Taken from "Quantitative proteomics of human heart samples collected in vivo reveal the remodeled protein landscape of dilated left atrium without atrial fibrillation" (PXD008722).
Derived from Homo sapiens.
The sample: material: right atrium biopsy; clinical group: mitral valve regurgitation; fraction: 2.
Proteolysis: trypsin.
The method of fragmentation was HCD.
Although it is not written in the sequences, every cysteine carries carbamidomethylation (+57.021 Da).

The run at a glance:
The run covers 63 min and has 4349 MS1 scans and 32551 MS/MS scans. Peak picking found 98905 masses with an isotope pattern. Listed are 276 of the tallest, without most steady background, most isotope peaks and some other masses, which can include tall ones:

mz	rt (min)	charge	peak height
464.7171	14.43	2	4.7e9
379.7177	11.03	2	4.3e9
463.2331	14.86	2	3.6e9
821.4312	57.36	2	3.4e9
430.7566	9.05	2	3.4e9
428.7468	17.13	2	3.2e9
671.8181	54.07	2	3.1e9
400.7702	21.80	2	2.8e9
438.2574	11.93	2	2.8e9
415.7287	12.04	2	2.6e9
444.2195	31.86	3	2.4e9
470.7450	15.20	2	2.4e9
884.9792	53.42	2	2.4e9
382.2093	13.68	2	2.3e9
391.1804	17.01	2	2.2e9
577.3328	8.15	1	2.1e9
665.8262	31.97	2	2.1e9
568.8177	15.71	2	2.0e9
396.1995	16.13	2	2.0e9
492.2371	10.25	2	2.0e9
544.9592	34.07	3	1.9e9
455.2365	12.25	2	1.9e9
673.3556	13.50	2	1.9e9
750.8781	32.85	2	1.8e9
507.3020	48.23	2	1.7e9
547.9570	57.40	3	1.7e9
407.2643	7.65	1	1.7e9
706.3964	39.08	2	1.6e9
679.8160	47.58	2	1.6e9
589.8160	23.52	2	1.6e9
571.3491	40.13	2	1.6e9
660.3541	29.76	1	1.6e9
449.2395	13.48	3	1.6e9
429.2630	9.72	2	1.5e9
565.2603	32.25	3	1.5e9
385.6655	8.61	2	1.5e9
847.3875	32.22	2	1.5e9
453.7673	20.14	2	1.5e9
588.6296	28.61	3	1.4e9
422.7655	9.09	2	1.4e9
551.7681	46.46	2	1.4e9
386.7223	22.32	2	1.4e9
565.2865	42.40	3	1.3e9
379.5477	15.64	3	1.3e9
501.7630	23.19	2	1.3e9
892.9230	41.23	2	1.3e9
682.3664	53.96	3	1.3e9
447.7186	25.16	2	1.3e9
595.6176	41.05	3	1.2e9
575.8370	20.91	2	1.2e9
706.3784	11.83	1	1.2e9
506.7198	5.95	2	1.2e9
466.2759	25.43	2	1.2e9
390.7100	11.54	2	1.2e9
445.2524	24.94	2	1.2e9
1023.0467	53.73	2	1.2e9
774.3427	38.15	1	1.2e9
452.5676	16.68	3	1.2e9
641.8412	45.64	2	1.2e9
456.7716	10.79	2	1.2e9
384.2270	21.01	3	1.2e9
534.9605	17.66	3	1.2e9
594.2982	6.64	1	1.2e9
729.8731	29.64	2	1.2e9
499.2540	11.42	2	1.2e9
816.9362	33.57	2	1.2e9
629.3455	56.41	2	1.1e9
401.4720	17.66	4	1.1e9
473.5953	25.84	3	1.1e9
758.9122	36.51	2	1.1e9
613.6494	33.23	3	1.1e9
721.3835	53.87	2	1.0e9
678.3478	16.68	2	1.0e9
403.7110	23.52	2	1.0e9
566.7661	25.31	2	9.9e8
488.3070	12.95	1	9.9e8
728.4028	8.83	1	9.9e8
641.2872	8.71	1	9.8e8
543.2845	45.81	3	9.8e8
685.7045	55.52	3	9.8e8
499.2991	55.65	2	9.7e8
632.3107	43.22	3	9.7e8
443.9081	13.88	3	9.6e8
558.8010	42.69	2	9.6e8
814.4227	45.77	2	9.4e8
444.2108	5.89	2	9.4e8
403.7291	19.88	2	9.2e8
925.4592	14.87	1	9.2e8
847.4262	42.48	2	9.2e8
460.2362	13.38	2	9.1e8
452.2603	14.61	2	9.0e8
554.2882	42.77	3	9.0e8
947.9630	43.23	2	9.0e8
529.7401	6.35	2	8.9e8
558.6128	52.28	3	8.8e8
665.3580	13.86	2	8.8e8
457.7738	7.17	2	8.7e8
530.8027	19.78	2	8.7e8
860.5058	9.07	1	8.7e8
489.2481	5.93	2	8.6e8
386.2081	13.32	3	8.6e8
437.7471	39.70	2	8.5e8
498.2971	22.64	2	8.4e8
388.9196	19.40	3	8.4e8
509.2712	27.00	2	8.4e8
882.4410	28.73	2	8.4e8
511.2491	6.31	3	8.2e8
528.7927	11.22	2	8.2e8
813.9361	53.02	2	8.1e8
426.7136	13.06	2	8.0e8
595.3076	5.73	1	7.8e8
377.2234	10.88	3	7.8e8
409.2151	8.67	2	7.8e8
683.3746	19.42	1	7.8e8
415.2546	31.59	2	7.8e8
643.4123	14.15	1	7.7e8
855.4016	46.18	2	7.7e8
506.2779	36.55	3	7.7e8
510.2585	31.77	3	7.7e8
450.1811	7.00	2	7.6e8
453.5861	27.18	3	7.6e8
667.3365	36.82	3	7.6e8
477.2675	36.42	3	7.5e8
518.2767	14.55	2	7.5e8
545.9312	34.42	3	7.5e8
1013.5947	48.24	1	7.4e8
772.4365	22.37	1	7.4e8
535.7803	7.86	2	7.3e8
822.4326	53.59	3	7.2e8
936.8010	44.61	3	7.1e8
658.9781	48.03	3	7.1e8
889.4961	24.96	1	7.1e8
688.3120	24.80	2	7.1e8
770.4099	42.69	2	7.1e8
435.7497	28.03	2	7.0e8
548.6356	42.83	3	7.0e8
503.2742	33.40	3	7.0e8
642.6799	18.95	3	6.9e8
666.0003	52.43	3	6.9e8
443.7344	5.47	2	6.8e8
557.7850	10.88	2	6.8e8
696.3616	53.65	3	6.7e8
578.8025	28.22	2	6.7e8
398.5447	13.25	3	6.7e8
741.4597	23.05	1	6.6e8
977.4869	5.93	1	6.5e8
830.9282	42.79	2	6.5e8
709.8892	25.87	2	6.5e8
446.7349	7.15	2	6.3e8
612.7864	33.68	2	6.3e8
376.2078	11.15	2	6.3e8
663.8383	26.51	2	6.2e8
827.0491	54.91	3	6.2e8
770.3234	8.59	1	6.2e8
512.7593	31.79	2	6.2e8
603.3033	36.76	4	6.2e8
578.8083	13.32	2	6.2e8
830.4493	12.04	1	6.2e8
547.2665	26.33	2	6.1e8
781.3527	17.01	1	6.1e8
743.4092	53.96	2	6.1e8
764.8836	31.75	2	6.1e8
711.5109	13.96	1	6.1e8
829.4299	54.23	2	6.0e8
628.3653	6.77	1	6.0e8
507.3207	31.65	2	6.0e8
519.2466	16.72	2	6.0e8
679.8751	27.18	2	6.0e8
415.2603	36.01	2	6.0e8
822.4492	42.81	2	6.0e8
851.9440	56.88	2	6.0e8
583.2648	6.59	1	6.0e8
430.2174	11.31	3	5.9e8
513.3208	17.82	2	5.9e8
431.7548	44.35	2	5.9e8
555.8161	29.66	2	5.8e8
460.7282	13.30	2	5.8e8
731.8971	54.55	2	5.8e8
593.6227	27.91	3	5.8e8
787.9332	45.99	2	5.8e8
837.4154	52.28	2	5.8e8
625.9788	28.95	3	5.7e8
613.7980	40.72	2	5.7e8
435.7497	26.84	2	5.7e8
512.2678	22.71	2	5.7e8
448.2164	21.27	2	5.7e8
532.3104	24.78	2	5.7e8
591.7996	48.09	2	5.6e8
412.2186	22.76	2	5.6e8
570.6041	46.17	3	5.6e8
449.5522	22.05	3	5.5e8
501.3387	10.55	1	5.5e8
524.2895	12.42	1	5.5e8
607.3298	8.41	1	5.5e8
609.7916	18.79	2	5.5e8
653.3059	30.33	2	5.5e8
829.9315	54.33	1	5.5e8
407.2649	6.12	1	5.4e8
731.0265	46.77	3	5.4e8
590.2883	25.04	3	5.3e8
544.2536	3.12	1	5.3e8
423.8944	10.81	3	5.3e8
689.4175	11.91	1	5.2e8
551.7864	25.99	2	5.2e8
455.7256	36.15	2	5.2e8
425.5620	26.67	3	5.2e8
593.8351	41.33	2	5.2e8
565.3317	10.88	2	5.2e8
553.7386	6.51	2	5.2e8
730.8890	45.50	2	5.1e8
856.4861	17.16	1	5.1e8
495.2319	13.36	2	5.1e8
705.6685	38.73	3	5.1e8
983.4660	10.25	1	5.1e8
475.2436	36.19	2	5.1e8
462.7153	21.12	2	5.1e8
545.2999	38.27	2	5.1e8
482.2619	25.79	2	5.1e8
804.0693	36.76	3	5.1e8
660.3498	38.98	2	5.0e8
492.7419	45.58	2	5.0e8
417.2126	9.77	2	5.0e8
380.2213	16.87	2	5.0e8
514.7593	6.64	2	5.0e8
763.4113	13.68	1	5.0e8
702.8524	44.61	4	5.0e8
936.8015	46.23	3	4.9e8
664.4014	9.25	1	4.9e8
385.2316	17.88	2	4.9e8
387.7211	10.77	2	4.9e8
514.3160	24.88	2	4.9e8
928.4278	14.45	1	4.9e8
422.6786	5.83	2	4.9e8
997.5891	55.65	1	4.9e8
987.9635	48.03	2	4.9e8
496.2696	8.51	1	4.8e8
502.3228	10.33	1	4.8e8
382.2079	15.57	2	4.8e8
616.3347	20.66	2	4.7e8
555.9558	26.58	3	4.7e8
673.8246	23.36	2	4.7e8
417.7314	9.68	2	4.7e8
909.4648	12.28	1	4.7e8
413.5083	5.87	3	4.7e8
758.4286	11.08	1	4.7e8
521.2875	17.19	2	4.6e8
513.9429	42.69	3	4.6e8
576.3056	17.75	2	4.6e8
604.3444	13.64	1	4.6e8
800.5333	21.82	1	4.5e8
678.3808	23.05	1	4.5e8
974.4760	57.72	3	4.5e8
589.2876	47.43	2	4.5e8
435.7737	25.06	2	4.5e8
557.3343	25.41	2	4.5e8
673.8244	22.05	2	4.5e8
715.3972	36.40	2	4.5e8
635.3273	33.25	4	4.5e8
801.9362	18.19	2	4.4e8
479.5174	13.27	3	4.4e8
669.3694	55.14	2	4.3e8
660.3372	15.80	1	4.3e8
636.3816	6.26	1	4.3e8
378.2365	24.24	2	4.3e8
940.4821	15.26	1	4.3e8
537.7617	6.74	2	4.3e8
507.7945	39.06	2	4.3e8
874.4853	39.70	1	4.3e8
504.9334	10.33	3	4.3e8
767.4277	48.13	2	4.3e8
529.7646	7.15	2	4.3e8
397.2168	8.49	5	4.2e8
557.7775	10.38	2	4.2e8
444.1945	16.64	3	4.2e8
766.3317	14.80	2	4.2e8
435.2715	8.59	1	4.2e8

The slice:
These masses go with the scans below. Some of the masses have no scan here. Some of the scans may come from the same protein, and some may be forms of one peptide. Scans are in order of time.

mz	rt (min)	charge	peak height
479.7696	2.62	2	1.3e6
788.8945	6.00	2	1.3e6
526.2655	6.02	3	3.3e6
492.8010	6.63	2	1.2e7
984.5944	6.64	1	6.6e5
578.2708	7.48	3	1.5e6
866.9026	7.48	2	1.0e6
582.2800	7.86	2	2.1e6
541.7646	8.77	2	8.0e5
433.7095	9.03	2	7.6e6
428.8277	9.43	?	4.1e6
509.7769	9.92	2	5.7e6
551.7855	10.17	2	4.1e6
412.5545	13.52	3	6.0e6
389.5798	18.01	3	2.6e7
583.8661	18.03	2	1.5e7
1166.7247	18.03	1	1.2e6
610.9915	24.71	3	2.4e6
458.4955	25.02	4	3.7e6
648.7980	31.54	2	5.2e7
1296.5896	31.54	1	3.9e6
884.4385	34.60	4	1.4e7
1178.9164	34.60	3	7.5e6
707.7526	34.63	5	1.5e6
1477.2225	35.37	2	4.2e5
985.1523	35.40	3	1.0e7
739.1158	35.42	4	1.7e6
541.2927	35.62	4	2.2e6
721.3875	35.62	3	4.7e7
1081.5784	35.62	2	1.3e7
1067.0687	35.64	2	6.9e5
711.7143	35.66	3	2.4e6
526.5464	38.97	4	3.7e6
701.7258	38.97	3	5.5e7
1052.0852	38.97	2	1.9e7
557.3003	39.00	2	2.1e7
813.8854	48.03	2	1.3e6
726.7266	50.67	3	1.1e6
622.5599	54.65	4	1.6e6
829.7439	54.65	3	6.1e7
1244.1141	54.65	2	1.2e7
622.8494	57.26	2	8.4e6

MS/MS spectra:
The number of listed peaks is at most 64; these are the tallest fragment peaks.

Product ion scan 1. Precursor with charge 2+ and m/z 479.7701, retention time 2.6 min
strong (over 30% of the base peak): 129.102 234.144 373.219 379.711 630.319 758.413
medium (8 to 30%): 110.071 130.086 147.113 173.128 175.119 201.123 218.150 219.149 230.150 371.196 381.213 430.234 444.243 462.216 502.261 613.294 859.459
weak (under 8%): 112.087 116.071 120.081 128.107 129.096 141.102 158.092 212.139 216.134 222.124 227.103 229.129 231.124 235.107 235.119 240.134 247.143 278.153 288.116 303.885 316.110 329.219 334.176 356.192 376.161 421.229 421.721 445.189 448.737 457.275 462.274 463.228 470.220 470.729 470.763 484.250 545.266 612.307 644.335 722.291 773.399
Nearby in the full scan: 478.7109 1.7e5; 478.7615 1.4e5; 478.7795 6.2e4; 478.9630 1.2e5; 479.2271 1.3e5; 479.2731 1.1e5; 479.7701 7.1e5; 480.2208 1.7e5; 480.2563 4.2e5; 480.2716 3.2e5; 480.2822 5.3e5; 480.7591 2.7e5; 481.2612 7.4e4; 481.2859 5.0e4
Interpreted peaks: y1 +R (175.119) | y3 +PT (373.219) | y4 +E (502.261) | y5 +Q (630.319) | y6 +K (758.413) | y6^2 (379.711) | y7 +T (859.459) | y7^2 (430.234) | b2 +VT (201.123) | b3 +K (329.219) | b4 +Q (457.275) | y1-NH3 (158.092) | y3-NH3 (356.192) | y4-H2O (484.250) | y5-H2O (612.307) | y5-NH3 (613.294) | y6-NH3^2 (371.196) | y7-H2O^2 (421.229) | y7-NH3^2 (421.721) | a2 (173.128) | precursor-H2O^2 (470.763) | internal-TK-H2O (212.139) | internal-EP (227.103) | internal-TK (230.150) | imm. R-NH3 (112.087)
Peptide: VTKQEPTR
How sure: almost certain
Protein: High mobility group nucleosome-binding domain-containing protein 3 (HMGN3, Q15651)

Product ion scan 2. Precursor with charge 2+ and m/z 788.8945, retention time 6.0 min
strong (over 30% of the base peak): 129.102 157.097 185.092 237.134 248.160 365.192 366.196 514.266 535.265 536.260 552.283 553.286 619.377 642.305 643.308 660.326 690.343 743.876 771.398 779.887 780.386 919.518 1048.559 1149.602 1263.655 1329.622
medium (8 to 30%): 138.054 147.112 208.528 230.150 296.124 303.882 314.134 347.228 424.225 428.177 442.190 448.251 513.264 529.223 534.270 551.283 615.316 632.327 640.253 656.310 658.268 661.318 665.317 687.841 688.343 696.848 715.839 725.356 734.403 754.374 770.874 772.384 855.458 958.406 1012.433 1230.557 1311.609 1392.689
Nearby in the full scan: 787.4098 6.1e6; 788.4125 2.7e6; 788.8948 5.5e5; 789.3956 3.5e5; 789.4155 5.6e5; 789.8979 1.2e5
Interpreted peaks: y1 +K (147.112) | y2 +T (248.160) | y3 +V (347.228) | y6 +GSK (619.377) | y7 +D (734.403) | y9 +GK (919.518) | y10 +E (1048.559) | y11 +T (1149.602) | y12 +N (1263.655) | y12^2 (632.327) | y13 +E (1392.689) | y13^2 (696.848) | b2 +SP (185.092) | b3 +E (314.134) | b4 +N (428.177) | b5 +T (529.223) | b6 +E (658.268) | b9 +GKD (958.406) | b12 +GSK (1230.557) | b13 +V (1329.622) | b13^2 (665.317) | b14^2 +T (715.839) | y1-H2O (129.102) | y2-H2O (230.150) | y13-H2O^2 (687.841) | y13-NH3^2 (688.343) | b3-H2O (296.124) | b6-H2O (640.253) | b13-H2O (1311.609) | b13-H2O^2 (656.310) | a2 (157.097) | precursor-H2O^2 (779.887) | precursor-NH3^2 (780.386) | internal-PENT (442.190)
Peptide: SPENTEGKDGSKVTK
How sure: almost certain
Protein: High mobility group nucleosome-binding domain-containing protein 3 (HMGN3, Q15651)

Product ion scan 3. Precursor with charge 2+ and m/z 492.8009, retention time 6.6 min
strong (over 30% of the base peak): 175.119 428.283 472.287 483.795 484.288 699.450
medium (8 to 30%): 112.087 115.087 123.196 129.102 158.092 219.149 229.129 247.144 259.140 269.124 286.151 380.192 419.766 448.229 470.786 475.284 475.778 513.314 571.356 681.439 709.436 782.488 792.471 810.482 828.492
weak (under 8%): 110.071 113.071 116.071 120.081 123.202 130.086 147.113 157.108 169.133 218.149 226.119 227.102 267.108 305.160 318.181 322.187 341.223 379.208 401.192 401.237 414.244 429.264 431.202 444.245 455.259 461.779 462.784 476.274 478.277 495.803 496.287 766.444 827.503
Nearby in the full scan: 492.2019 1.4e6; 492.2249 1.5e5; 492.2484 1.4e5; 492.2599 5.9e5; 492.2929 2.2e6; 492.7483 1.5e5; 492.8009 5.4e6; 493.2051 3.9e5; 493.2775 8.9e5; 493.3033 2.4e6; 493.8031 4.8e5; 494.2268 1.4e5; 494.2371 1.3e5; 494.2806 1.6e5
Interpreted peaks: y1 +R (175.119) | y4 +PVT (472.287) | y5 +V (571.356) | y6 +K (699.450) | y7^2 +R (428.283) | b2 +ER (286.151) | b3 +K (414.244) | b4 +V (513.314) | b6 +PV (709.436) | b7 +T (810.482) | y1-H2O (157.108) | y1-NH3 (158.092) | y2-NH3 (259.140) | y4-NH3 (455.259) | y6-H2O (681.439) | y6-H2O^2 (341.223) | y7-NH3^2 (419.766) | b2-NH3 (269.124) | b4-NH3 (496.287) | b7-H2O (792.471) | a7 (782.488) | precursor-H2O^2 (483.795) | precursor-NH3^2 (484.288) | imm. R-NH3 (112.087)
Peptide: ERKVPVTR
How sure: almost certain
Protein: Atypical kinase COQ8A, mitochondrial (COQ8A, Q8NI60)

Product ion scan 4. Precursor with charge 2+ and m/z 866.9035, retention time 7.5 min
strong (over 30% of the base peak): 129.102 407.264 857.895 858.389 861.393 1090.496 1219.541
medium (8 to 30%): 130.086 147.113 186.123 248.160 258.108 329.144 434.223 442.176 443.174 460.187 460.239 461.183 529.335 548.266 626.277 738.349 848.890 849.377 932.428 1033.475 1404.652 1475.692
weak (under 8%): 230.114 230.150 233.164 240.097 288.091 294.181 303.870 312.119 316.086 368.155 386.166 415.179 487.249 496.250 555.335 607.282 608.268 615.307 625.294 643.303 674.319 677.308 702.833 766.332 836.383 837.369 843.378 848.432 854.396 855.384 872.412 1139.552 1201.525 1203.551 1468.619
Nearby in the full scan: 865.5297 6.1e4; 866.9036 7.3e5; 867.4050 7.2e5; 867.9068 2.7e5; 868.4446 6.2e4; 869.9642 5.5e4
Interpreted peaks: y1 +K (147.113) | y2 +T (248.160) | y4 +GE (434.223) | y5 +N (548.266) | y6 +E (677.308) | y8 +PS (861.393) | y9 +A (932.428) | y10 +T (1033.475) | y11 +G (1090.496) | y12 +E (1219.541) | y13^2 +K (674.319) | y14 +G (1404.652) | y14^2 (702.833) | y15 +A (1475.692) | y15^2 (738.349) | b2 +QE (258.108) | b3 +A (329.144) | b4 +G (386.166) | b6 +KE (643.303) | b9 +GTA (872.412) | y1-H2O (129.102) | y1-NH3 (130.086) | y2-H2O (230.150) | y8-H2O (843.378) | y12-H2O (1201.525) | b2-H2O (240.097) | b3-NH3 (312.119) | b4-H2O (368.155) | b5-H2O (496.250) | b6-H2O (625.294) | b6-NH3 (626.277) | b9-H2O (854.396) | b9-NH3 (855.384) | b15-NH3 (1468.619) | a2 (230.114) | a6 (615.307) | precursor-H2O^2 (857.895) | precursor-NH3^2 (858.389) | internal-GK (186.123)
Peptide: QEAGKEGTAPSENGETK
How sure: almost certain
Protein: High mobility group nucleosome-binding domain-containing protein 3 (HMGN3, Q15651)

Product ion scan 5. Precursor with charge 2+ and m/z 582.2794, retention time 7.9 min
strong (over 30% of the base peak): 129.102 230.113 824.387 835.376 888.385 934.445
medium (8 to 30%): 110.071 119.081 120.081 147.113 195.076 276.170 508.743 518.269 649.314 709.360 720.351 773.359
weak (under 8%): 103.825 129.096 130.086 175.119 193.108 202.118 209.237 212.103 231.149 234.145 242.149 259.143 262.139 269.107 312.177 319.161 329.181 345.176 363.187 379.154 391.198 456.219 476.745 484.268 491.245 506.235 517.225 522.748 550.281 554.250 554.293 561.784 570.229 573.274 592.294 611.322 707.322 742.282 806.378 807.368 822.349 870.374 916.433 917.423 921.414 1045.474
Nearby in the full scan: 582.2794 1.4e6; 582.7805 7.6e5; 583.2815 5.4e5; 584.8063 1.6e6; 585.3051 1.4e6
Interpreted peaks: y1 +K (147.113) | y2 +S (234.145) | y3 +E (363.187) | y4 +Q (491.245) | y5 +T (592.294) | y6 +G (649.314) | y7 +A (720.351) | y8 +D (835.376) | y9 +V (934.445) | b2 +TQ (230.113) | b3 +V (329.181) | y1-H2O (129.102) | y1-NH3 (130.086) | y3-H2O (345.176) | y9-H2O (916.433) | y9-NH3 (917.423) | y10-NH3 (1045.474) | y10-H2O^2 (522.748) | b2-H2O (212.103) | a2 (202.118) | precursor-H2O^2 (573.274)
Peptide: TQVDAGTQESK
How sure: almost certain
Protein: Alpha-protein kinase 3 (ALPK3, Q96L96)

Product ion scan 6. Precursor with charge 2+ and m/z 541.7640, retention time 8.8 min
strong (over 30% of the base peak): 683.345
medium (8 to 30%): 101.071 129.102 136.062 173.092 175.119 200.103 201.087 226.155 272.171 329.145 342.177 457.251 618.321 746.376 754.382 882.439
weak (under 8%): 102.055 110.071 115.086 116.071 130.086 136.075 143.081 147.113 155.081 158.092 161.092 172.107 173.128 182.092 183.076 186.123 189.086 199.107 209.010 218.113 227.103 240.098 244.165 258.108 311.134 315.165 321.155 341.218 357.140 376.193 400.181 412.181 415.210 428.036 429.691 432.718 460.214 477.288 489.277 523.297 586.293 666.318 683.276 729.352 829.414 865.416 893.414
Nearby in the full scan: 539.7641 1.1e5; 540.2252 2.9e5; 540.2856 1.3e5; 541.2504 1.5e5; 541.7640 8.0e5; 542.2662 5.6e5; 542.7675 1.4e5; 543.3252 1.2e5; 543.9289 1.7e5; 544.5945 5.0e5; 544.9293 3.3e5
Interpreted peaks: y1 +R (175.119) | y2 +P (272.171) | y4 +GQ (457.251) | y5 +E (586.293) | y6 +P (683.345) | y6^2 (342.177) | y7 +A (754.382) | y8 +Q (882.439) | b2 +AQ(+0.98) (201.087) | b3 +Q (329.145) | b4 +A (400.181) | y1-NH3 (158.092) | y6-NH3 (666.318) | y8-NH3 (865.416) | y8-H2O^2 (432.718) | b2-H2O (183.076) | b3-H2O (311.134) | a2 (173.092) | internal-QA-CO (172.107) | internal-PE-CO (199.107) | internal-QA (200.103) | internal-PE (227.103) | internal-Q(+0.98)Q (258.108) | internal-PEGQ (412.181) | imm. Q (101.071) | imm. E (102.055)
Peptide: AQ(+0.98)QAPEGQPR
How sure: highly likely
Protein: Perilipin-4 (PLIN4, Q96Q06)

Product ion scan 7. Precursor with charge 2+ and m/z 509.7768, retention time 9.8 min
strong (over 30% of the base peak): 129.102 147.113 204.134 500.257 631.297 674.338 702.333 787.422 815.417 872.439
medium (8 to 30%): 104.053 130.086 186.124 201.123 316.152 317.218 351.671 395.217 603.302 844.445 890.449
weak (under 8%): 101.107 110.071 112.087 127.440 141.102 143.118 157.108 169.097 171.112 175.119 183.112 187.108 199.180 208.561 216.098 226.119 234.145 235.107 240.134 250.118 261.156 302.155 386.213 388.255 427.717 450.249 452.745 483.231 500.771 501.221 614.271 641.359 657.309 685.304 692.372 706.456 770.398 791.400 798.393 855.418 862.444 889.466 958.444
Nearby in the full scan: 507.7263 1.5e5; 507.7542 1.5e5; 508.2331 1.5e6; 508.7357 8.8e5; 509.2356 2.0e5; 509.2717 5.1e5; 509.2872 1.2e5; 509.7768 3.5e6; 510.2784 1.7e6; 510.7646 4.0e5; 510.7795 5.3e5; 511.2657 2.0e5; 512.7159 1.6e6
Interpreted peaks: y1 +K (147.113) | y2 +G (204.134) | y3 +L (317.218) | y4 +A (388.255) | y8 (791.400) | y9 +A (862.444) | b4 (386.213) | b5 +N (500.257) | b6 +M (631.297) | b6^2 (316.152) | b7 +A (702.333) | b7^2 (351.671) | b8 +L (815.417) | b9 +G (872.439) | y1-H2O (129.102) | y1-NH3 (130.086) | y2-H2O (186.124) | y2-NH3 (187.108) | b5-NH3 (483.231) | b6-NH3 (614.271) | b7-NH3 (685.304) | b8-NH3 (798.393) | b9-NH3 (855.418) | b9-H2O^2 (427.717) | a6 (603.302) | a7 (674.338) | a8 (787.422) | a9 (844.445) | precursor-H2O^2 (500.771) | internal-LG-CO (143.118) | internal-LG (171.112) | imm. K (101.107) | imm. M (104.053) | imm. R-NH3 (112.087)
Peptide: RAASNMALGK
How sure: almost certain
Protein: Serine/threonine-protein phosphatase 5 (PPP5C, P53041)

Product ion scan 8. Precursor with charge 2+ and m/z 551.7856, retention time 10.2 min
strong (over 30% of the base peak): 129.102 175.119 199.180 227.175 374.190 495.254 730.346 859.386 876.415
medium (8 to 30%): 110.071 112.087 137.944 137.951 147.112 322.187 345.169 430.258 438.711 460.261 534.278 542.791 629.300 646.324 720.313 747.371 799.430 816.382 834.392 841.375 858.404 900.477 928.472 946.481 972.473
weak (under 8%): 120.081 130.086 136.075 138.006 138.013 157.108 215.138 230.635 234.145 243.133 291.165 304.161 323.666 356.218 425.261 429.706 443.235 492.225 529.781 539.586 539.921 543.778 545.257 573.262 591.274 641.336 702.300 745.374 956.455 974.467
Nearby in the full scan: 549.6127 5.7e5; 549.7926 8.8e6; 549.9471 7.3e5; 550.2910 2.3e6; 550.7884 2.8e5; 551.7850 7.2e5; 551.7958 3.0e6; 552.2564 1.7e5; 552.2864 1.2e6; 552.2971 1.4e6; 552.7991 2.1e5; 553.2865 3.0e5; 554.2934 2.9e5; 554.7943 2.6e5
Interpreted peaks: y1 +K (147.112) | y2 +S (234.145) | y4 +NF (495.254) | y8 (974.467) | b8 (956.455) | y1-H2O (129.102) | y1-NH3 (130.086) | imm. H (110.071) | imm. F (120.081)
Peptide: KDNHLNFSK
How sure: highly likely
Protein: Intersectin-2 (ITSN2, Q9NZM3)

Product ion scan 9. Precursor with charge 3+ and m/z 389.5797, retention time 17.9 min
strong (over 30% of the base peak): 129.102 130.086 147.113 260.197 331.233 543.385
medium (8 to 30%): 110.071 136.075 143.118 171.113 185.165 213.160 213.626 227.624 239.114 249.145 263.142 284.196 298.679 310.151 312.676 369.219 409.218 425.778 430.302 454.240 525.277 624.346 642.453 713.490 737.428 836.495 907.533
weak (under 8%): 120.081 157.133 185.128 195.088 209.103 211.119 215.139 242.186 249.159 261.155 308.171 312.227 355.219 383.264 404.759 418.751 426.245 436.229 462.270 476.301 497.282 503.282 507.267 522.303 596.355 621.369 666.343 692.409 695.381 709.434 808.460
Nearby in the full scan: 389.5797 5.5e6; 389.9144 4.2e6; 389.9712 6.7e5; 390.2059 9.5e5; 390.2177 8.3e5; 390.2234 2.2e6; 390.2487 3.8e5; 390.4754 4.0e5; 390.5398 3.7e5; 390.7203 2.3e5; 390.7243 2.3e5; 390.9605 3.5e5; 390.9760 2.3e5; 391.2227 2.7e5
Interpreted peaks: y1 +K (147.113) | y2 +L (260.197) | y3 +A (331.233) | y4 +V (430.302) | y5 +L (543.385) | y6 +V (642.453) | y7 +A (713.490) | y8^2 +H (425.778) | y9^2 +T (476.301) | b4 (454.240) | b4^2 (227.624) | b5 +A (525.277) | b5^2 (263.142) | b6 +V (624.346) | b6^2 (312.676) | b7 +L (737.428) | b7^2 (369.219) | b8 +V (836.495) | b8^2 (418.751) | b9 +A (907.533) | y1-H2O (129.102) | y1-NH3 (130.086) | y2-H2O (242.186) | b4-H2O (436.229) | b5-H2O (507.267) | a4 (426.245) | a5 (497.282) | a7 (709.434) | internal-AV-CO (143.118) | internal-AL-CO (157.133) | internal-AV (171.113) | internal-AL (185.128) | internal-VL-CO (185.165) | internal-HA (209.103) | internal-TH-CO (211.119) | internal-VL (213.160) | internal-TH (239.114) | internal-AVL (284.196) | internal-HAV (308.171) | internal-THA (310.151) | internal-VLV (312.227) | internal-AVLV (383.264) | internal-THAV (409.218) | imm. H (110.071)
Peptide: SKTHAVLVALK
How sure: almost certain
Protein: Proteasome subunit alpha type-1 (PSMA1, P25786)

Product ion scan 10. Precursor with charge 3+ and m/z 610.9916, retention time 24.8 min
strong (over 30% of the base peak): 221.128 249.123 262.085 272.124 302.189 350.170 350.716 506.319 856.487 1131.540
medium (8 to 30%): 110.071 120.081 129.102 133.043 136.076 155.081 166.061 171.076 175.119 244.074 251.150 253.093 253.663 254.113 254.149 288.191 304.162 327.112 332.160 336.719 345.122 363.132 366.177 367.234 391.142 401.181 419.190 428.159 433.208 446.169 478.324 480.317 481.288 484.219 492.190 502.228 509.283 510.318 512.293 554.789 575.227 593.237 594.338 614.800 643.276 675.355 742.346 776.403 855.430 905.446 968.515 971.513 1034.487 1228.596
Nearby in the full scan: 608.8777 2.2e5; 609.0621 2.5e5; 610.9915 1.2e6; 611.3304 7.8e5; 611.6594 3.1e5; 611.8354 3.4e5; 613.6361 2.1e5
Interpreted peaks: y1 +R (175.119) | y4 +SLH (512.293) | y5 +Y (675.355) | y6 +T (776.403) | y7 +E (905.446) | y8 +E (1034.487) | y9 +P (1131.540) | y10 +P (1228.596) | y10^2 (614.800) | b4 (506.319) | b4^2 (253.663) | b5^2 +P (302.189) | b6^2 +P (350.716) | a4 (478.324) | imm. H (110.071) | imm. Y (136.076)
Peptide: HRLVPPPEETYSLHR
How sure: almost certain
Protein: Atypical kinase COQ8A, mitochondrial (COQ8A, Q8NI60)

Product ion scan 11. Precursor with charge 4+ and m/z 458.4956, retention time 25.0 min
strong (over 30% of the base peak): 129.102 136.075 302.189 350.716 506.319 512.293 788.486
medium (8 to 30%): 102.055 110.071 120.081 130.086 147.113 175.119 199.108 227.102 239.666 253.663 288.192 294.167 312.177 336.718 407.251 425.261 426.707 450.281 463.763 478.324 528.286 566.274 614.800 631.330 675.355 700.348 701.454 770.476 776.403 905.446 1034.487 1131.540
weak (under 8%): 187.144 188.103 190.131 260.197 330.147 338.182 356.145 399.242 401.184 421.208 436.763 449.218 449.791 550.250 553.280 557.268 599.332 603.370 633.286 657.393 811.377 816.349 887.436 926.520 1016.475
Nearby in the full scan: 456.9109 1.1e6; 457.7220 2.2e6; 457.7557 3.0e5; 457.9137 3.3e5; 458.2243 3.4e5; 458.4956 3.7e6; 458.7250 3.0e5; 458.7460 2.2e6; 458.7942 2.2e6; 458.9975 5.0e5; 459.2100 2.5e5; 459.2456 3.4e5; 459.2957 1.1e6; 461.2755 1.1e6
The same neutral mass as scan 10, at another charge and at about the same time. Recurring here: scan 10's y1, y4, y5, y6, y7, y8, y9 and y10^2.
Interpreted peaks: y1 +R (175.119) | y2 +H (312.177) | y3 +L (425.261) | y4 +S (512.293) | y5 +Y (675.355) | y5^2 (338.182) | y6 +T (776.403) | y7 +E (905.446) | y8 +E (1034.487) | y9 +P (1131.540) | y9^2 (566.274) | y10^2 +P (614.800) | b2 +HR (294.167) | b3 +L (407.251) | b4 +V (506.319) | b4^2 (253.663) | b5 +P (603.370) | b5^2 (302.189) | b6^2 +P (350.716) | b7^2 +P (399.242) | b8 +E (926.520) | b8^2 (463.763) | b9^2 +E (528.286) | y7-H2O (887.436) | y8-H2O (1016.475) | y9-H2O^2 (557.268) | a4 (478.324) | internal-PE-CO (199.108) | internal-PE (227.102) | internal-PEE (356.145) | internal-PPPE (421.208) | internal-PPPEE (550.250) | imm. E (102.055) | imm. H (110.071) | imm. Y (136.075)
Peptide: HRLVPPPEETYSLHR
How sure: almost certain
Protein: Atypical kinase COQ8A, mitochondrial (COQ8A, Q8NI60)

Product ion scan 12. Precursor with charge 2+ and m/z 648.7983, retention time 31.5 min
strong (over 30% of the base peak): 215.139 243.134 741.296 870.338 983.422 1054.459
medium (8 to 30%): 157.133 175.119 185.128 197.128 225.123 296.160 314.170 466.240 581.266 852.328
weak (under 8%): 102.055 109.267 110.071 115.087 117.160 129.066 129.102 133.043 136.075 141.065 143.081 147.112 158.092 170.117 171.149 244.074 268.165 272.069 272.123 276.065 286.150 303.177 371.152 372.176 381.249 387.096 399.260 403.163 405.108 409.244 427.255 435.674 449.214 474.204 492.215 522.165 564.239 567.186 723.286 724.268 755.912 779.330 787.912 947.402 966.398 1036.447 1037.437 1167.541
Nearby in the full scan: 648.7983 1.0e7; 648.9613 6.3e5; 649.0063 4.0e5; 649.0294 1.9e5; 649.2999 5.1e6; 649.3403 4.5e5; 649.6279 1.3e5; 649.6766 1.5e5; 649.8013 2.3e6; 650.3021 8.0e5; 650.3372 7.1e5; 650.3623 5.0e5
Interpreted peaks: y1 +R (175.119) | y2 +Q (303.177) | y3 +Y (466.240) | y4 +D (581.266) | y5 +C (741.296) | y5^2 (371.152) | y6 +E (870.338) | y6^2 (435.674) | y7 +L (983.422) | y7^2 (492.215) | y8 +A (1054.459) | y9 +L (1167.541) | b2 +EL (243.134) | b3 +A (314.170) | b4 +L (427.255) | y1-NH3 (158.092) | y2-NH3 (286.150) | y3-NH3 (449.214) | y4-NH3 (564.239) | y5-H2O (723.286) | y5-NH3 (724.268) | y6-H2O (852.328) | y7-NH3 (966.398) | y8-H2O (1036.447) | y8-NH3 (1037.437) | b2-H2O (225.123) | b3-H2O (296.160) | b4-H2O (409.244) | a1 (102.055) | a2 (215.139) | a4 (399.260) | internal-LA-CO (157.133) | internal-LA (185.128) | internal-CD (276.065) | internal-ECD-H2O (387.096) | internal-LEC (403.163) | internal-ECD (405.108) | internal-ALEC (474.204) | internal-CDYQ (567.186) | imm. C(cam) (133.043) | imm. Y (136.075)
Peptide: ELALECDYQR
How sure: almost certain
Protein: Atypical kinase COQ8A, mitochondrial (COQ8A, Q8NI60)

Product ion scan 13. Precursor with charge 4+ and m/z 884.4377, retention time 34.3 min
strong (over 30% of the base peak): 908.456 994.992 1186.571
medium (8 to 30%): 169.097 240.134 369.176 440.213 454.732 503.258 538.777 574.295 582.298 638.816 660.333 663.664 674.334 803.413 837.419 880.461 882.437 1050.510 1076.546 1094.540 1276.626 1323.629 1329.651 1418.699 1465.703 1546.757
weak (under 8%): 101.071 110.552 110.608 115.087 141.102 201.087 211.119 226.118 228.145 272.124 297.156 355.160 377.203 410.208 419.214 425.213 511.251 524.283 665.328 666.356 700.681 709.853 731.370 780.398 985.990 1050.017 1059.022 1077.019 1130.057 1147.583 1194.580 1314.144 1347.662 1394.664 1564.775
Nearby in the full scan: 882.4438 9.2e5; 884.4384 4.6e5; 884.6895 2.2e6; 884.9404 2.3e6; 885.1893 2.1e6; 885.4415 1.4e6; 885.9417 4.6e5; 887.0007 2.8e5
Interpreted peaks: y3 +TEK (377.203) | y5 +PW (660.333) | y6 +A (731.370) | y10 (1186.571) | y11 +H (1323.629) | y12 +A (1394.664) | y13 +A (1465.703) | y14 +V (1564.775) | y16^2 +AQ (882.437) | y18^2 +PQ (994.992) | y18^3 (663.664) | y19^2 +Q (1059.022) | y20^2 +A (1094.540) | y21^2 +A (1130.057) | y22^2 +E (1194.580) | y25^2 +PAA (1314.144) | b2 +AR (228.145) | b6 (582.298) | b8 +PT (780.398) | b9 +G (837.419) | b9^2 (419.214) | b10 +A (908.456) | b10^2 (454.732) | b11^2 +P (503.258) | b12 +A (1076.546) | b12^2 (538.777) | b13 +A (1147.583) | b13^2 (574.295) | b14 +E (1276.626) | b14^2 (638.816) | b15 +A (1347.662) | b15^2 (674.334) | b16 +A (1418.699) | b16^2 (709.853) | b17 +Q (1546.757) | b21^2 (985.990) | y19-H2O^2 (1050.017) | y19-NH3^2 (1050.510) | b2-NH3 (211.119) | b9-H2O^2 (410.208) | b15-H2O (1329.651) | b15-H2O^2 (665.328) | a10 (880.461) | internal-PA-CO (141.102) | internal-PA (169.097) | internal-AE (201.087) | internal-QP (226.118) | internal-PAA (240.134) | internal-AAE (272.124) | internal-AQP (297.156) | internal-PEQ (355.160) | internal-PAAE (369.176) | internal-AQPQ (425.213) | internal-PAAEA (440.213) | internal-PAAEAA (511.251) | internal-PQAQV (524.283) | imm. Q (101.071)
Peptide: ARPAADPTGAPAAEAAQPQAQVAAHPEQTAPWTEK
How sure: almost certain
Protein: Perilipin-4 (PLIN4, Q96Q06)

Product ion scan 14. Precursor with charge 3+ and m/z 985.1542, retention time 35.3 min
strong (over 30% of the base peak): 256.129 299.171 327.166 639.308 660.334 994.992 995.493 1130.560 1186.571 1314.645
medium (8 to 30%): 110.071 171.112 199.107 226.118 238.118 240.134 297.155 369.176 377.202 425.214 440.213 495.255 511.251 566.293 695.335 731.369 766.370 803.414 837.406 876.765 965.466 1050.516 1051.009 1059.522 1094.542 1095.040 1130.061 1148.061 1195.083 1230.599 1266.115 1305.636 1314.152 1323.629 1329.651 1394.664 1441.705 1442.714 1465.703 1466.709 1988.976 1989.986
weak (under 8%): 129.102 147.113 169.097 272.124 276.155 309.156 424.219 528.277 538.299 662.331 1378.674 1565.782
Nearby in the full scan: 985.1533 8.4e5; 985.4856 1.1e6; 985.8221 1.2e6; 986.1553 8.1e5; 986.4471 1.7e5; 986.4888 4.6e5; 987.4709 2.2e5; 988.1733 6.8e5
Against scan 13, the neutral mass is about 581.28 Da lighter. Recurring here: scan 13's y10, y11, y12, y13, y18^2, y20^2, y21^2 and y25^2. Shifted by that mass: scan 13's b10 to 327.166 (b4 here), b12 to 495.255 (b6 here), b13 to 566.293 (b7 here), b14 to 695.335 (b8 here), b15 to 766.370 (b9 here).
Interpreted peaks: y1 +K (147.113) | y2 +E (276.155) | y3 +T (377.202) | y5 +PW (660.334) | y6 +A (731.369) | y10 (1186.571) | y11 +H (1323.629) | y12 +A (1394.664) | y13 +A (1465.703) | y18 (1988.976) | y18^2 (994.992) | y20^2 +AQ (1094.542) | y21^2 +A (1130.061) | y25^2 (1314.152) | b2 +PT (199.107) | b3 +G (256.129) | b4 +A (327.166) | b5 +P (424.219) | b6 +A (495.255) | b7 +A (566.293) | b8 +E (695.335) | b9 +A (766.370) | b10 +A (837.406) | b11 +Q (965.466) | y1-H2O (129.102) | y19-NH3^2 (1050.516) | b3-H2O (238.118) | b4-H2O (309.156) | a2 (171.112) | a4 (299.171) | a7 (538.299) | internal-AP (169.097) | internal-QP (226.118) | internal-APA (240.134) | internal-AAE (272.124) | internal-AQP (297.155) | internal-PAAE (369.176) | internal-AQPQ (425.214) | internal-PAAEA (440.213) | internal-PAAEAA (511.251) | imm. H (110.071) | y18^2 isotope (995.493) | y19-NH3^2 isotope (1051.009) | y20^2 isotope (1095.040) | y13 isotope (1466.709) | y18 isotope (1989.986)
Peptide: PTGAPAAEAAQPQAQVAAHPEQTAPWTEK
How sure: almost certain
Protein: Perilipin-4 (PLIN4, Q96Q06)

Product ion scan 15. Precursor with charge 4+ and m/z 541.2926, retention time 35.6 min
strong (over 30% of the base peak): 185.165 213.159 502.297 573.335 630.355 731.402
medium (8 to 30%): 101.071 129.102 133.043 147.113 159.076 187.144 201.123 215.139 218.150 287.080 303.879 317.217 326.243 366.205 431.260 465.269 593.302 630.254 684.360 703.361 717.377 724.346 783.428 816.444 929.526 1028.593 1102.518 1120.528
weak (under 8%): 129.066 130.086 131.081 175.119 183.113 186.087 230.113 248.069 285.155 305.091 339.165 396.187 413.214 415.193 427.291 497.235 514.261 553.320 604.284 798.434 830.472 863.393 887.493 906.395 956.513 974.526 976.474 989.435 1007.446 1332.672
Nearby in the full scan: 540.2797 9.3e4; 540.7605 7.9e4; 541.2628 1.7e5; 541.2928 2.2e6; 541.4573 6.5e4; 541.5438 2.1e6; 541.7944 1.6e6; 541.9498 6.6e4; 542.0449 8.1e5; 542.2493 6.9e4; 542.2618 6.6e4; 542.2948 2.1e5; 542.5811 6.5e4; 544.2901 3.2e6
Interpreted peaks: y1 +K (147.113) | y2 +A (218.150) | y3 +V (317.217) | y4 +N (431.260) | y5 +A (502.297) | y6 +A (573.335) | y7 +G (630.355) | y8 +T (731.402) | y8^2 (366.205) | y9 +V (830.472) | y10 +G (887.493) | y11 +S (974.526) | b2 +IV (213.159) | b3 +L (326.243) | b4 +T (427.291) | b9 (929.526) | b9^2 (465.269) | b10 +V (1028.593) | b13 +CSG (1332.672) | y1-H2O (129.102) | y1-NH3 (130.086) | y2-NH3 (201.123) | y11-H2O (956.513) | a2 (185.165) | internal-GA-CO (101.071) | internal-GA (129.066) | internal-TG-CO (131.081) | internal-TG (159.076) | internal-AN (186.087) | internal-LT-CO (187.144) | internal-LT (215.139) | internal-TGA (230.113) | internal-CS (248.069) | internal-ANV (285.155) | internal-CSG-H2O (287.080) | internal-CSG (305.091) | imm. C(cam) (133.043)
Peptide: IVLTGTKDTVCSGVTGAANVAK
How sure: almost certain
Protein: Perilipin-4 (PLIN4, Q96Q06)

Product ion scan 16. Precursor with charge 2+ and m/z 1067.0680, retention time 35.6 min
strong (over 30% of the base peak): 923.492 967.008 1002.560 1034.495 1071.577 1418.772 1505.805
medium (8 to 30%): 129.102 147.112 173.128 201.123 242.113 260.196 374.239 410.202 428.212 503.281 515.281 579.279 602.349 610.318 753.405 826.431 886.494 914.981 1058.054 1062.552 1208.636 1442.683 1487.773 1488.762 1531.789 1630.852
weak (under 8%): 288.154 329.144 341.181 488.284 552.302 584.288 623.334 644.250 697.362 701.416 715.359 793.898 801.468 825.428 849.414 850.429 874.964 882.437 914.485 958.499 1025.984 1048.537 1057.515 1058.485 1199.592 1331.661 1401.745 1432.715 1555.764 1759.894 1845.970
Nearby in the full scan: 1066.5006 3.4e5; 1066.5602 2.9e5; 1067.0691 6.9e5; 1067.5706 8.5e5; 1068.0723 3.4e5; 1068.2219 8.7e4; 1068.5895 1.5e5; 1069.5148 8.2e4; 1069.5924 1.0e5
Interpreted peaks: y1 +K (147.112) | y2 +L (260.196) | y3 +N (374.239) | y4 +E (503.281) | y5 +V (602.349) | y6 +V (701.416) | y8 +GQ (886.494) | y10 +GQ (1071.577) | y11 +H (1208.636) | y13 +PI (1418.772) | y14 +S (1505.805) | y14^2 (753.405) | y17^2 +GSV (874.964) | y18 +P (1845.970) | y18^2 (923.492) | y19^2 +S (967.008) | b2 +TV (201.123) | b3 +S (288.154) | b8 (715.359) | b11 +PIH (1062.552) | b15 (1432.715) | b16 +V (1531.789) | b17 +V (1630.852) | b18 +E (1759.894) | y1-H2O (129.102) | y13-NH3 (1401.745) | y18-H2O^2 (914.485) | y18-NH3^2 (914.981) | y19-NH3^2 (958.499) | b7-H2O (610.318) | a2 (173.128) | precursor-H2O^2 (1058.054) | internal-SPG (242.113) | internal-SPGS (329.144) | internal-VSPG (341.181) | internal-PGSVS (428.212)
Peptide: TVSPGSVSPIHGQGQVVENLK
How sure: almost certain
Protein: Intersectin-2 (ITSN2, Q9NZM3)

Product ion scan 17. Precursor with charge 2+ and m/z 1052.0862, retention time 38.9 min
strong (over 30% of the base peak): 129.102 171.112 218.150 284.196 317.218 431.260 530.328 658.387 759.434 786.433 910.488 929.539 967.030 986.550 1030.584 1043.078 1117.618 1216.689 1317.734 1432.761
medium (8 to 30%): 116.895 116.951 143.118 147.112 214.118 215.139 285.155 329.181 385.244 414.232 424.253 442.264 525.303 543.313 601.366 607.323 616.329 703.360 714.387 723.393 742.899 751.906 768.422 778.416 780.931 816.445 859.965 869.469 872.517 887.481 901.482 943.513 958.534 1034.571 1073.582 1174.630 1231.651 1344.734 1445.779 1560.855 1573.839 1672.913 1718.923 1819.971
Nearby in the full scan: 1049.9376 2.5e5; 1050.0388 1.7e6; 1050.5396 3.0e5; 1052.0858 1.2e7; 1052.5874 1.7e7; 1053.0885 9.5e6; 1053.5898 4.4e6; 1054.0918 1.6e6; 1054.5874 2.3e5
Interpreted peaks: y1 +K (147.112) | y2 +A (218.150) | y3 +V (317.218) | y4 +N (431.260) | y5 +V (530.328) | y6 +A (601.366) | y7 +G (658.387) | y8 +T (759.434) | y9 +L (872.517) | y10 +G (929.539) | y11 +T (1030.584) | y12 +S (1117.618) | y13 +V (1216.689) | y14 +T (1317.734) | y15 +D (1432.761) | y16 +K (1560.855) | y16^2 (780.931) | y18 +GT (1718.923) | y18^2 (859.965) | y19 +T (1819.971) | y19^2 (910.488) | y20^2 +L (967.030) | b2 +AV (171.112) | b3 +L (284.196) | b4 +T (385.244) | b5 +G (442.264) | b6 +T (543.313) | b8 +KD (786.433) | b9 +T (887.481) | b10 +V (986.550) | b11 +S (1073.582) | b12 +T (1174.630) | b13 +G (1231.651) | b13^2 (616.329) | b14 +L (1344.734) | b15 +T (1445.779) | b15^2 (723.393) | b16^2 +G (751.906) | b17 +A (1573.839) | b18 +V (1672.913) | b20^2 +NV (943.513) | y1-H2O (129.102) | y4-NH3 (414.232) | y19-H2O^2 (901.482) | b5-H2O (424.253) | b6-H2O (525.303) | b8-H2O (768.422) | b9-H2O (869.469) | b13-H2O^2 (607.323) | b15-H2O^2 (714.387) | b16-H2O^2 (742.899) | b17-H2O^2 (778.416) | a2 (143.118) | precursor-H2O^2 (1043.078) | internal-VN (214.118) | internal-LT (215.139) | internal-AVN (285.155) | internal-GLTG (329.181)
Peptide: AVLTGTKDTVSTGLTGAVNVAK
How sure: almost certain
Protein: Perilipin-4 (PLIN4, Q96Q06)

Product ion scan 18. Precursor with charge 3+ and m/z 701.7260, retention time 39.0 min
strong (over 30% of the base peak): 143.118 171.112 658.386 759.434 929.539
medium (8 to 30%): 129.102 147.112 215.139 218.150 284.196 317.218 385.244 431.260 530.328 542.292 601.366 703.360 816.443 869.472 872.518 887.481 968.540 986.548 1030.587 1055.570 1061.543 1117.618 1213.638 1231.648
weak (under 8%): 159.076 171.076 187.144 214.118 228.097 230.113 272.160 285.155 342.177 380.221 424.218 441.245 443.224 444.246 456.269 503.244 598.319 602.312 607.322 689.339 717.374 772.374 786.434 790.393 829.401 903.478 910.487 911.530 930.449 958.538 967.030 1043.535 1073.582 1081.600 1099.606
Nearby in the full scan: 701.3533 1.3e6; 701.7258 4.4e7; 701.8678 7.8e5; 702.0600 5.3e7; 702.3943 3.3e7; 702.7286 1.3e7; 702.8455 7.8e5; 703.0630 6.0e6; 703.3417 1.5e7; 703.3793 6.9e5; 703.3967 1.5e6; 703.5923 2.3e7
The same neutral mass as scan 17, in a different charge state and at about the same time. Shared peaks include that scan's y7, y8, y9, y10, y11, y12, y19^2 and y20^2.
Interpreted peaks: y1 +K (147.112) | y2 +A (218.150) | y3 +V (317.218) | y4 +N (431.260) | y5 +V (530.328) | y6 +A (601.366) | y7 +G (658.386) | y8 +T (759.434) | y8^2 (380.221) | y9 +L (872.518) | y10 +G (929.539) | y11 +T (1030.587) | y12 +S (1117.618) | y19^2 (910.487) | y20^2 +L (967.030) | b2 +AV (171.112) | b3 +L (284.196) | b4 +T (385.244) | b8 (786.434) | b9 +T (887.481) | b9^2 (444.246) | b10 +V (986.548) | b11 +S (1073.582) | b13 +TG (1231.648) | y1-H2O (129.102) | y10-H2O (911.530) | y10-H2O^2 (456.269) | y12-H2O (1099.606) | b9-H2O (869.472) | b10-H2O (968.540) | b11-H2O (1055.570) | b13-H2O (1213.638) | b13-H2O^2 (607.322) | a2 (143.118) | internal-TG (159.076) | internal-LT-CO (187.144) | internal-VN (214.118) | internal-LT (215.139) | internal-TGA (230.113) | internal-LTG (272.160) | internal-AVN (285.155) | internal-GAVN (342.177)
Peptide: AVLTGTKDTVSTGLTGAVNVAK
How sure: almost certain
Protein: Perilipin-4 (PLIN4, Q96Q06)

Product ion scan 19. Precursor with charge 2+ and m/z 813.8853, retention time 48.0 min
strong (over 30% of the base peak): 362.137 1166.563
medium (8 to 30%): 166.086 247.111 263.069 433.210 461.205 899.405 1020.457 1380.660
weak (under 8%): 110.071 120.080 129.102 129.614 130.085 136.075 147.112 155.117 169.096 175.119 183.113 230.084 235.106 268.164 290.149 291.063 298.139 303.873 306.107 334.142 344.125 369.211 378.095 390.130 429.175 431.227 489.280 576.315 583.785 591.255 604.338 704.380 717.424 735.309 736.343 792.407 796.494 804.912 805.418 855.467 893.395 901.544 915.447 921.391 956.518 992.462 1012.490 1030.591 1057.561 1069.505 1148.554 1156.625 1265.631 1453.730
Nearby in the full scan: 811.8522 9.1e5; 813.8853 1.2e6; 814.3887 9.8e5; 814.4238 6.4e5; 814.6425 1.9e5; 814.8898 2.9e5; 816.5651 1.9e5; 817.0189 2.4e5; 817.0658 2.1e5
Interpreted peaks: y1 +K (147.112) | y4 +GWV (489.280) | y5 +S (576.315) | y6 +C (736.343) | y7 +Y (899.405) | y8 +L (1012.490) | y9 +G (1069.505) | y10 +P (1166.563) | y10^2 (583.785) | y11 +V (1265.631) | y12 +D (1380.660) | b2 +VM(+15.99) (247.111) | b3 +D (362.137) | b4 +V (461.205) | y1-H2O (129.102) | y1-NH3 (130.085) | y10-H2O (1148.554) | b2-CH4SO (183.113) | b3-CH4SO (298.139) | b3-H2O (344.125) | a3 (334.142) | a4 (433.210) | internal-M(+15.99)D (263.069) | internal-PGL (268.164) | internal-PGLY (431.227) | internal-PGLYC (591.255) | imm. Y (136.075)
Peptide: VM(+15.99)DVPGLYCSGWVK
How sure: almost certain
Protein: NADPH:adrenodoxin oxidoreductase, mitochondrial (FDXR, P22570)

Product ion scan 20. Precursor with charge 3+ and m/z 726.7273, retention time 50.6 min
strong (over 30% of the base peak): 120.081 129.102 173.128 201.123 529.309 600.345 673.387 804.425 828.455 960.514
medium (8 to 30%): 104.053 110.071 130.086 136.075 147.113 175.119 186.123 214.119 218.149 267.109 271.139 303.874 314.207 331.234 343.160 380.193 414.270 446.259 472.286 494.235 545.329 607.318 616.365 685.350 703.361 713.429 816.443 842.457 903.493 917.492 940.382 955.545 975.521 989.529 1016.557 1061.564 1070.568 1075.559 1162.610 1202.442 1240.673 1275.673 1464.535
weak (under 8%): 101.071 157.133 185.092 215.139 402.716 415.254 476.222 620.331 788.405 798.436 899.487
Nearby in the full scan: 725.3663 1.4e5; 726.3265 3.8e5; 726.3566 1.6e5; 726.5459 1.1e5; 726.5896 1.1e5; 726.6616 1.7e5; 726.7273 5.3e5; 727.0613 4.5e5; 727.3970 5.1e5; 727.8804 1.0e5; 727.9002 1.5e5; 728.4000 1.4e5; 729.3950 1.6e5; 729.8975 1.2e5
Interpreted peaks: y1 +K (147.113) | y2 +A (218.149) | y3 +L (331.234) | y4 +N(+0.98) (446.259) | y5 +V (545.329) | y6 +A (616.365) | y7 +G (673.387) | y8 +M (804.425) | y8^2 (402.716) | y9 +V (903.493) | y10 +G (960.514) | y11 +T (1061.564) | y12 +T (1162.610) | y20^2 (989.529) | b2 +TV (201.123) | b3 +L (314.207) | b4 +T (415.254) | b8 (816.443) | b9 +T (917.492) | b10 +V (1016.557) | b13 +TTG (1275.673) | y1-H2O (129.102) | y1-NH3 (130.086) | b8-H2O (798.436) | b9-H2O (899.487) | a2 (173.128) | internal-LT (215.139) | internal-GAVN(+0.98) (343.160) | imm. M (104.053)
Peptide: TVLTGTKDTVTTGVMGAVN(+0.98)LAK
How sure: almost certain
Protein: Perilipin-4 (PLIN4, Q96Q06)

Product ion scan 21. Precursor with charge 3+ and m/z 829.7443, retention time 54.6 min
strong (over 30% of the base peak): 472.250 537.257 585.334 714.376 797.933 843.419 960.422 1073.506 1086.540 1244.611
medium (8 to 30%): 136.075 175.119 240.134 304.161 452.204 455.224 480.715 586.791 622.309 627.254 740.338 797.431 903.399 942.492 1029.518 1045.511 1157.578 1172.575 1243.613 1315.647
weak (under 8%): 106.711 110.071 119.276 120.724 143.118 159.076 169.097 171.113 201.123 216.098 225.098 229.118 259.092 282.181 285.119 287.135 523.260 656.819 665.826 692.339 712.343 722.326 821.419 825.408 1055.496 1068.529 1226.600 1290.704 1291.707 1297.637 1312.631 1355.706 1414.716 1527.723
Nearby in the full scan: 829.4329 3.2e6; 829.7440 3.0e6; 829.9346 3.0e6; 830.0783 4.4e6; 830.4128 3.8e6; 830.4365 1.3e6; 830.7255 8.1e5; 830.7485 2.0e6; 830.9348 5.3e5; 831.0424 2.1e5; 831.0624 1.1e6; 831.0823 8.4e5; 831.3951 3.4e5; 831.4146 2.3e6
Interpreted peaks: y1 +R (175.119) | y2 +E (304.161) | y4 +PA (472.250) | y5 +L (585.334) | y6 +E (714.376) | y7 +E (843.419) | y8 +V (942.492) | y9 +S (1029.518) | y10 +G (1086.540) | y11 +A (1157.578) | y12 +S (1244.611) | y13 +A (1315.647) | y14 +V (1414.716) | b2 +HS (225.098) | b5 +LCE (627.254) | b6 +L (740.338) | b7 +Y (903.399) | b7^2 (452.204) | b8 +G (960.422) | b8^2 (480.715) | b9 +I (1073.506) | b9^2 (537.257) | b10 +V (1172.575) | b10^2 (586.791) | b11 +A (1243.613) | b11^2 (622.309) | b12^2 +S (665.826) | y2-NH3 (287.135) | y4-NH3 (455.224) | y7-H2O (825.408) | y10-H2O (1068.529) | y12-H2O (1226.600) | y13-H2O (1297.637) | b6-H2O (722.326) | b9-H2O (1055.496) | b12-H2O (1312.631) | b12-H2O^2 (656.819) | b13-H2O^2 (692.339) | b15-H2O (1527.723) | a6 (712.343) | a9 (1045.511) | internal-GI-CO (143.118) | internal-AS (159.076) | internal-PA (169.097) | internal-GI (171.113) | internal-SL (201.123) | internal-SAG (216.098) | internal-VE (229.118) | internal-EE (259.092) | internal-LPA (282.181) | imm. H (110.071) | imm. Y (136.075)
Peptide: HSLCELYGIVASAGSVEELPAER
How sure: almost certain
Protein: Perilipin-4 (PLIN4, Q96Q06)

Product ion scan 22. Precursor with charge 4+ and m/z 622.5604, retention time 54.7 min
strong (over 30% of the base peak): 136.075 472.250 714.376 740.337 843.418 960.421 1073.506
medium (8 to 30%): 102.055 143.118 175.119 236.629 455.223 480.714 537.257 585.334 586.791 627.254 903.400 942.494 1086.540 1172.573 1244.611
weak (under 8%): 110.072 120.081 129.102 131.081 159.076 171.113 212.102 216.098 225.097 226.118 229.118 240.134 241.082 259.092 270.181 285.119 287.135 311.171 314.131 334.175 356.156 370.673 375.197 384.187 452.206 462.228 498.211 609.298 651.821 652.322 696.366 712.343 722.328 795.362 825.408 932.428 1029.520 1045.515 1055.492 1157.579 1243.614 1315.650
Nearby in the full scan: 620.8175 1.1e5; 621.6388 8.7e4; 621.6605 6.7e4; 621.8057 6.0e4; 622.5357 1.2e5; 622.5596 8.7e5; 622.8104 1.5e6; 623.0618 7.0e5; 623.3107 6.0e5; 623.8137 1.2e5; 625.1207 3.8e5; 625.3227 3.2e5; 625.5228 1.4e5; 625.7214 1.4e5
The same neutral mass as scan 21, in a different charge state and at about the same time. Recurring here: scan 21's y6, y7, y8, y9, y10, y11, y12 and y13.
Interpreted peaks: y1 +R (175.119) | y3 +AE (375.197) | y4 +P (472.250) | y4^2 (236.629) | y5 +L (585.334) | y6 +E (714.376) | y7 +E (843.418) | y8 +V (942.494) | y9 +S (1029.520) | y10 +G (1086.540) | y11 +A (1157.579) | y12 +S (1244.611) | y13 +A (1315.650) | b2 +HS (225.097) | b4 +LC (498.211) | b5 +E (627.254) | b5^2 (314.131) | b6 +L (740.337) | b6^2 (370.673) | b7 +Y (903.400) | b7^2 (452.206) | b8 +G (960.421) | b8^2 (480.714) | b9 +I (1073.506) | b9^2 (537.257) | b10 +V (1172.573) | b10^2 (586.791) | b11 +A (1243.614) | y2-NH3 (287.135) | y4-NH3 (455.223) | y6-H2O (696.366) | y7-H2O (825.408) | b6-H2O (722.328) | b9-H2O (1055.492) | a6 (712.343) | a8 (932.428) | a9 (1045.515) | internal-AS-CO (131.081) | internal-GI-CO (143.118) | internal-AS (159.076) | internal-GI (171.113) | internal-SAG (216.098) | internal-VE (229.118) | internal-EE-H2O (241.082) | internal-EE (259.092) | internal-GIV (270.181) | internal-LYG (334.175) | imm. E (102.055) | imm. H (110.072) | imm. Y (136.075)
Peptide: HSLCELYGIVASAGSVEELPAER
How sure: almost certain
Protein: Perilipin-4 (PLIN4, Q96Q06)

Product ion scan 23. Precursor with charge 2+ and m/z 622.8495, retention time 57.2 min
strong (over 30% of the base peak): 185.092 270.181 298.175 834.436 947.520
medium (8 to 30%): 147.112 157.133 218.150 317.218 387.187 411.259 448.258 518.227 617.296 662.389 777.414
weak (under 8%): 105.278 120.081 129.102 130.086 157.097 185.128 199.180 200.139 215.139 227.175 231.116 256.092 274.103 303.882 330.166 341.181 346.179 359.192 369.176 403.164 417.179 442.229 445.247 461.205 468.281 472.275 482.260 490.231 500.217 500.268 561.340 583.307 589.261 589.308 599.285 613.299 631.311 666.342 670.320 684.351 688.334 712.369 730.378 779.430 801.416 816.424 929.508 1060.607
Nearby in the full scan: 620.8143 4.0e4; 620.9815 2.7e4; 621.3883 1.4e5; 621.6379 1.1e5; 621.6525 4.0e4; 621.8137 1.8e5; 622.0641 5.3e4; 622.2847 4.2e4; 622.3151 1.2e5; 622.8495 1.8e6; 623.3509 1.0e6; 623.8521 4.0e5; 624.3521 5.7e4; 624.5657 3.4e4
Interpreted peaks: y1 +K (147.112) | y2 +A (218.150) | y3 +V (317.218) | y4 +M (448.258) | y5 +I (561.340) | y6 +T (662.389) | y7 +D (777.414) | y8 +G (834.436) | y9 +L (947.520) | y10 +I (1060.607) | b2 +(+42.01)-AA (185.092) | b3 +I (298.175) | b4 +L (411.259) | b5 +G (468.281) | b6 +D (583.307) | b7 +T (684.351) | y1-H2O (129.102) | y1-NH3 (130.086) | y2-H2O (200.139) | y8-H2O (816.424) | y9-H2O (929.508) | b7-H2O (666.342) | b8-H2O (779.430) | a2 (157.097) | a3 (270.181) | internal-AI-CO (157.133) | internal-AI (185.128) | internal-IL-CO (199.180) | internal-TI (215.139) | internal-IL (227.175) | internal-MV (231.116) | internal-GDT-H2O (256.092) | internal-GDT (274.103) | internal-DTI (330.166) | internal-TIM (346.179) | internal-LGDT (387.187) | internal-TIMV (445.247) | internal-DTIM (461.205)
Peptide: (+42.01)-AAILGDTIMVAK
How sure: almost certain
Protein: Atypical kinase COQ8A, mitochondrial (COQ8A, Q8NI60)

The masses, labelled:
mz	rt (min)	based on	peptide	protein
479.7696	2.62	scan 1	VTKQEPTR	HMGN3
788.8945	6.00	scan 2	SPENTEGKDGSKVTK	HMGN3
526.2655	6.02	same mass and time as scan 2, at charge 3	SPENTEGKDGSKVTK	HMGN3
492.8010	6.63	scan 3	ERKVPVTR	COQ8A
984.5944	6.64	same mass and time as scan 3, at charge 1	ERKVPVTR	COQ8A
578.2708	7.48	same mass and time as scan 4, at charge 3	QEAGKEGTAPSENGETK	HMGN3
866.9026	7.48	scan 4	QEAGKEGTAPSENGETK	HMGN3
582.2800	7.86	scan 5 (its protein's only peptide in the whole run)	TQVDAGTQESK	ALPK3 (rests on one peptide)
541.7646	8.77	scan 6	AQ(+0.98)QAPEGQPR	PLIN4
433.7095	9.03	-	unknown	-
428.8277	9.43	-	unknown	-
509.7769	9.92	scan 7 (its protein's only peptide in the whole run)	RAASNMALGK	PPP5C (rests on one peptide)
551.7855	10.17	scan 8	KDNHLNFSK	ITSN2
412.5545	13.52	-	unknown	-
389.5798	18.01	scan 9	SKTHAVLVALK	PSMA1
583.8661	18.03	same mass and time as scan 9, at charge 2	SKTHAVLVALK	PSMA1
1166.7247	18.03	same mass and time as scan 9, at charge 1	SKTHAVLVALK	PSMA1
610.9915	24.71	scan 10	HRLVPPPEETYSLHR	COQ8A
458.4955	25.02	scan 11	HRLVPPPEETYSLHR	COQ8A
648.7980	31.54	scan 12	ELALECDYQR	COQ8A
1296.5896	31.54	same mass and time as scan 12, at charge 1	ELALECDYQR	COQ8A
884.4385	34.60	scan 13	ARPAADPTGAPAAEAAQPQAQVAAHPEQTAPWTEK	PLIN4
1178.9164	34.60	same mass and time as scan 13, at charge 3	ARPAADPTGAPAAEAAQPQAQVAAHPEQTAPWTEK	PLIN4
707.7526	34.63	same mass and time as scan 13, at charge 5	ARPAADPTGAPAAEAAQPQAQVAAHPEQTAPWTEK	PLIN4
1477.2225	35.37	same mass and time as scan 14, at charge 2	PTGAPAAEAAQPQAQVAAHPEQTAPWTEK	PLIN4
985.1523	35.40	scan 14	PTGAPAAEAAQPQAQVAAHPEQTAPWTEK	PLIN4
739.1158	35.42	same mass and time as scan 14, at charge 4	PTGAPAAEAAQPQAQVAAHPEQTAPWTEK	PLIN4
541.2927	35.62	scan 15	IVLTGTKDTVCSGVTGAANVAK	PLIN4
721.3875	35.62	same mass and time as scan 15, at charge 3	IVLTGTKDTVCSGVTGAANVAK	PLIN4
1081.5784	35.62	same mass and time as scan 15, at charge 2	IVLTGTKDTVCSGVTGAANVAK	PLIN4
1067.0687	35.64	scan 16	TVSPGSVSPIHGQGQVVENLK	ITSN2
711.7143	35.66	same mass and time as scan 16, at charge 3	TVSPGSVSPIHGQGQVVENLK	ITSN2
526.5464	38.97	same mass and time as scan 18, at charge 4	AVLTGTKDTVSTGLTGAVNVAK	PLIN4
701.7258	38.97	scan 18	AVLTGTKDTVSTGLTGAVNVAK	PLIN4
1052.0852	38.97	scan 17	AVLTGTKDTVSTGLTGAVNVAK	PLIN4
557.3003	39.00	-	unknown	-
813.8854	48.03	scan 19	VM(+15.99)DVPGLYCSGWVK	FDXR
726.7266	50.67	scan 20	TVLTGTKDTVTTGVMGAVN(+0.98)LAK	PLIN4
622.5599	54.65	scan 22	HSLCELYGIVASAGSVEELPAER	PLIN4
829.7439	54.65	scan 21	HSLCELYGIVASAGSVEELPAER	PLIN4
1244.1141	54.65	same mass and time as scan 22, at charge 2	HSLCELYGIVASAGSVEELPAER	PLIN4
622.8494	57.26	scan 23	(+42.01)-AAILGDTIMVAK	COQ8A

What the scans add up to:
- Scans 1, 2 and 4: 3 peptides of High mobility group nucleosome-binding domain-containing protein 3 (HMGN3, Q15651). These scans cover residues 6-25 and 68-84 of its 99 residues.
- Scans 3, 10, 11, 12 and 23: 4 peptides of Atypical kinase COQ8A, mitochondrial (COQ8A, Q8NI60). These scans cover residues 2-13, 203-210, 401-410 and 597-611 of its 647 residues.
- Scans 6, 13, 14, 15, 17, 18, 20, 21 and 22: 7 peptides of Perilipin-4 (PLIN4, Q96Q06). These scans cover residues 45-79, 163-184, 196-217, 460-481, 1238-1247 and 1307-1329 of its 1371 residues.
- Scans 8 and 16: 2 peptides of Intersectin-2 (ITSN2, Q9NZM3). These scans cover residues 882-902 and 913-921 of its 1697 residues.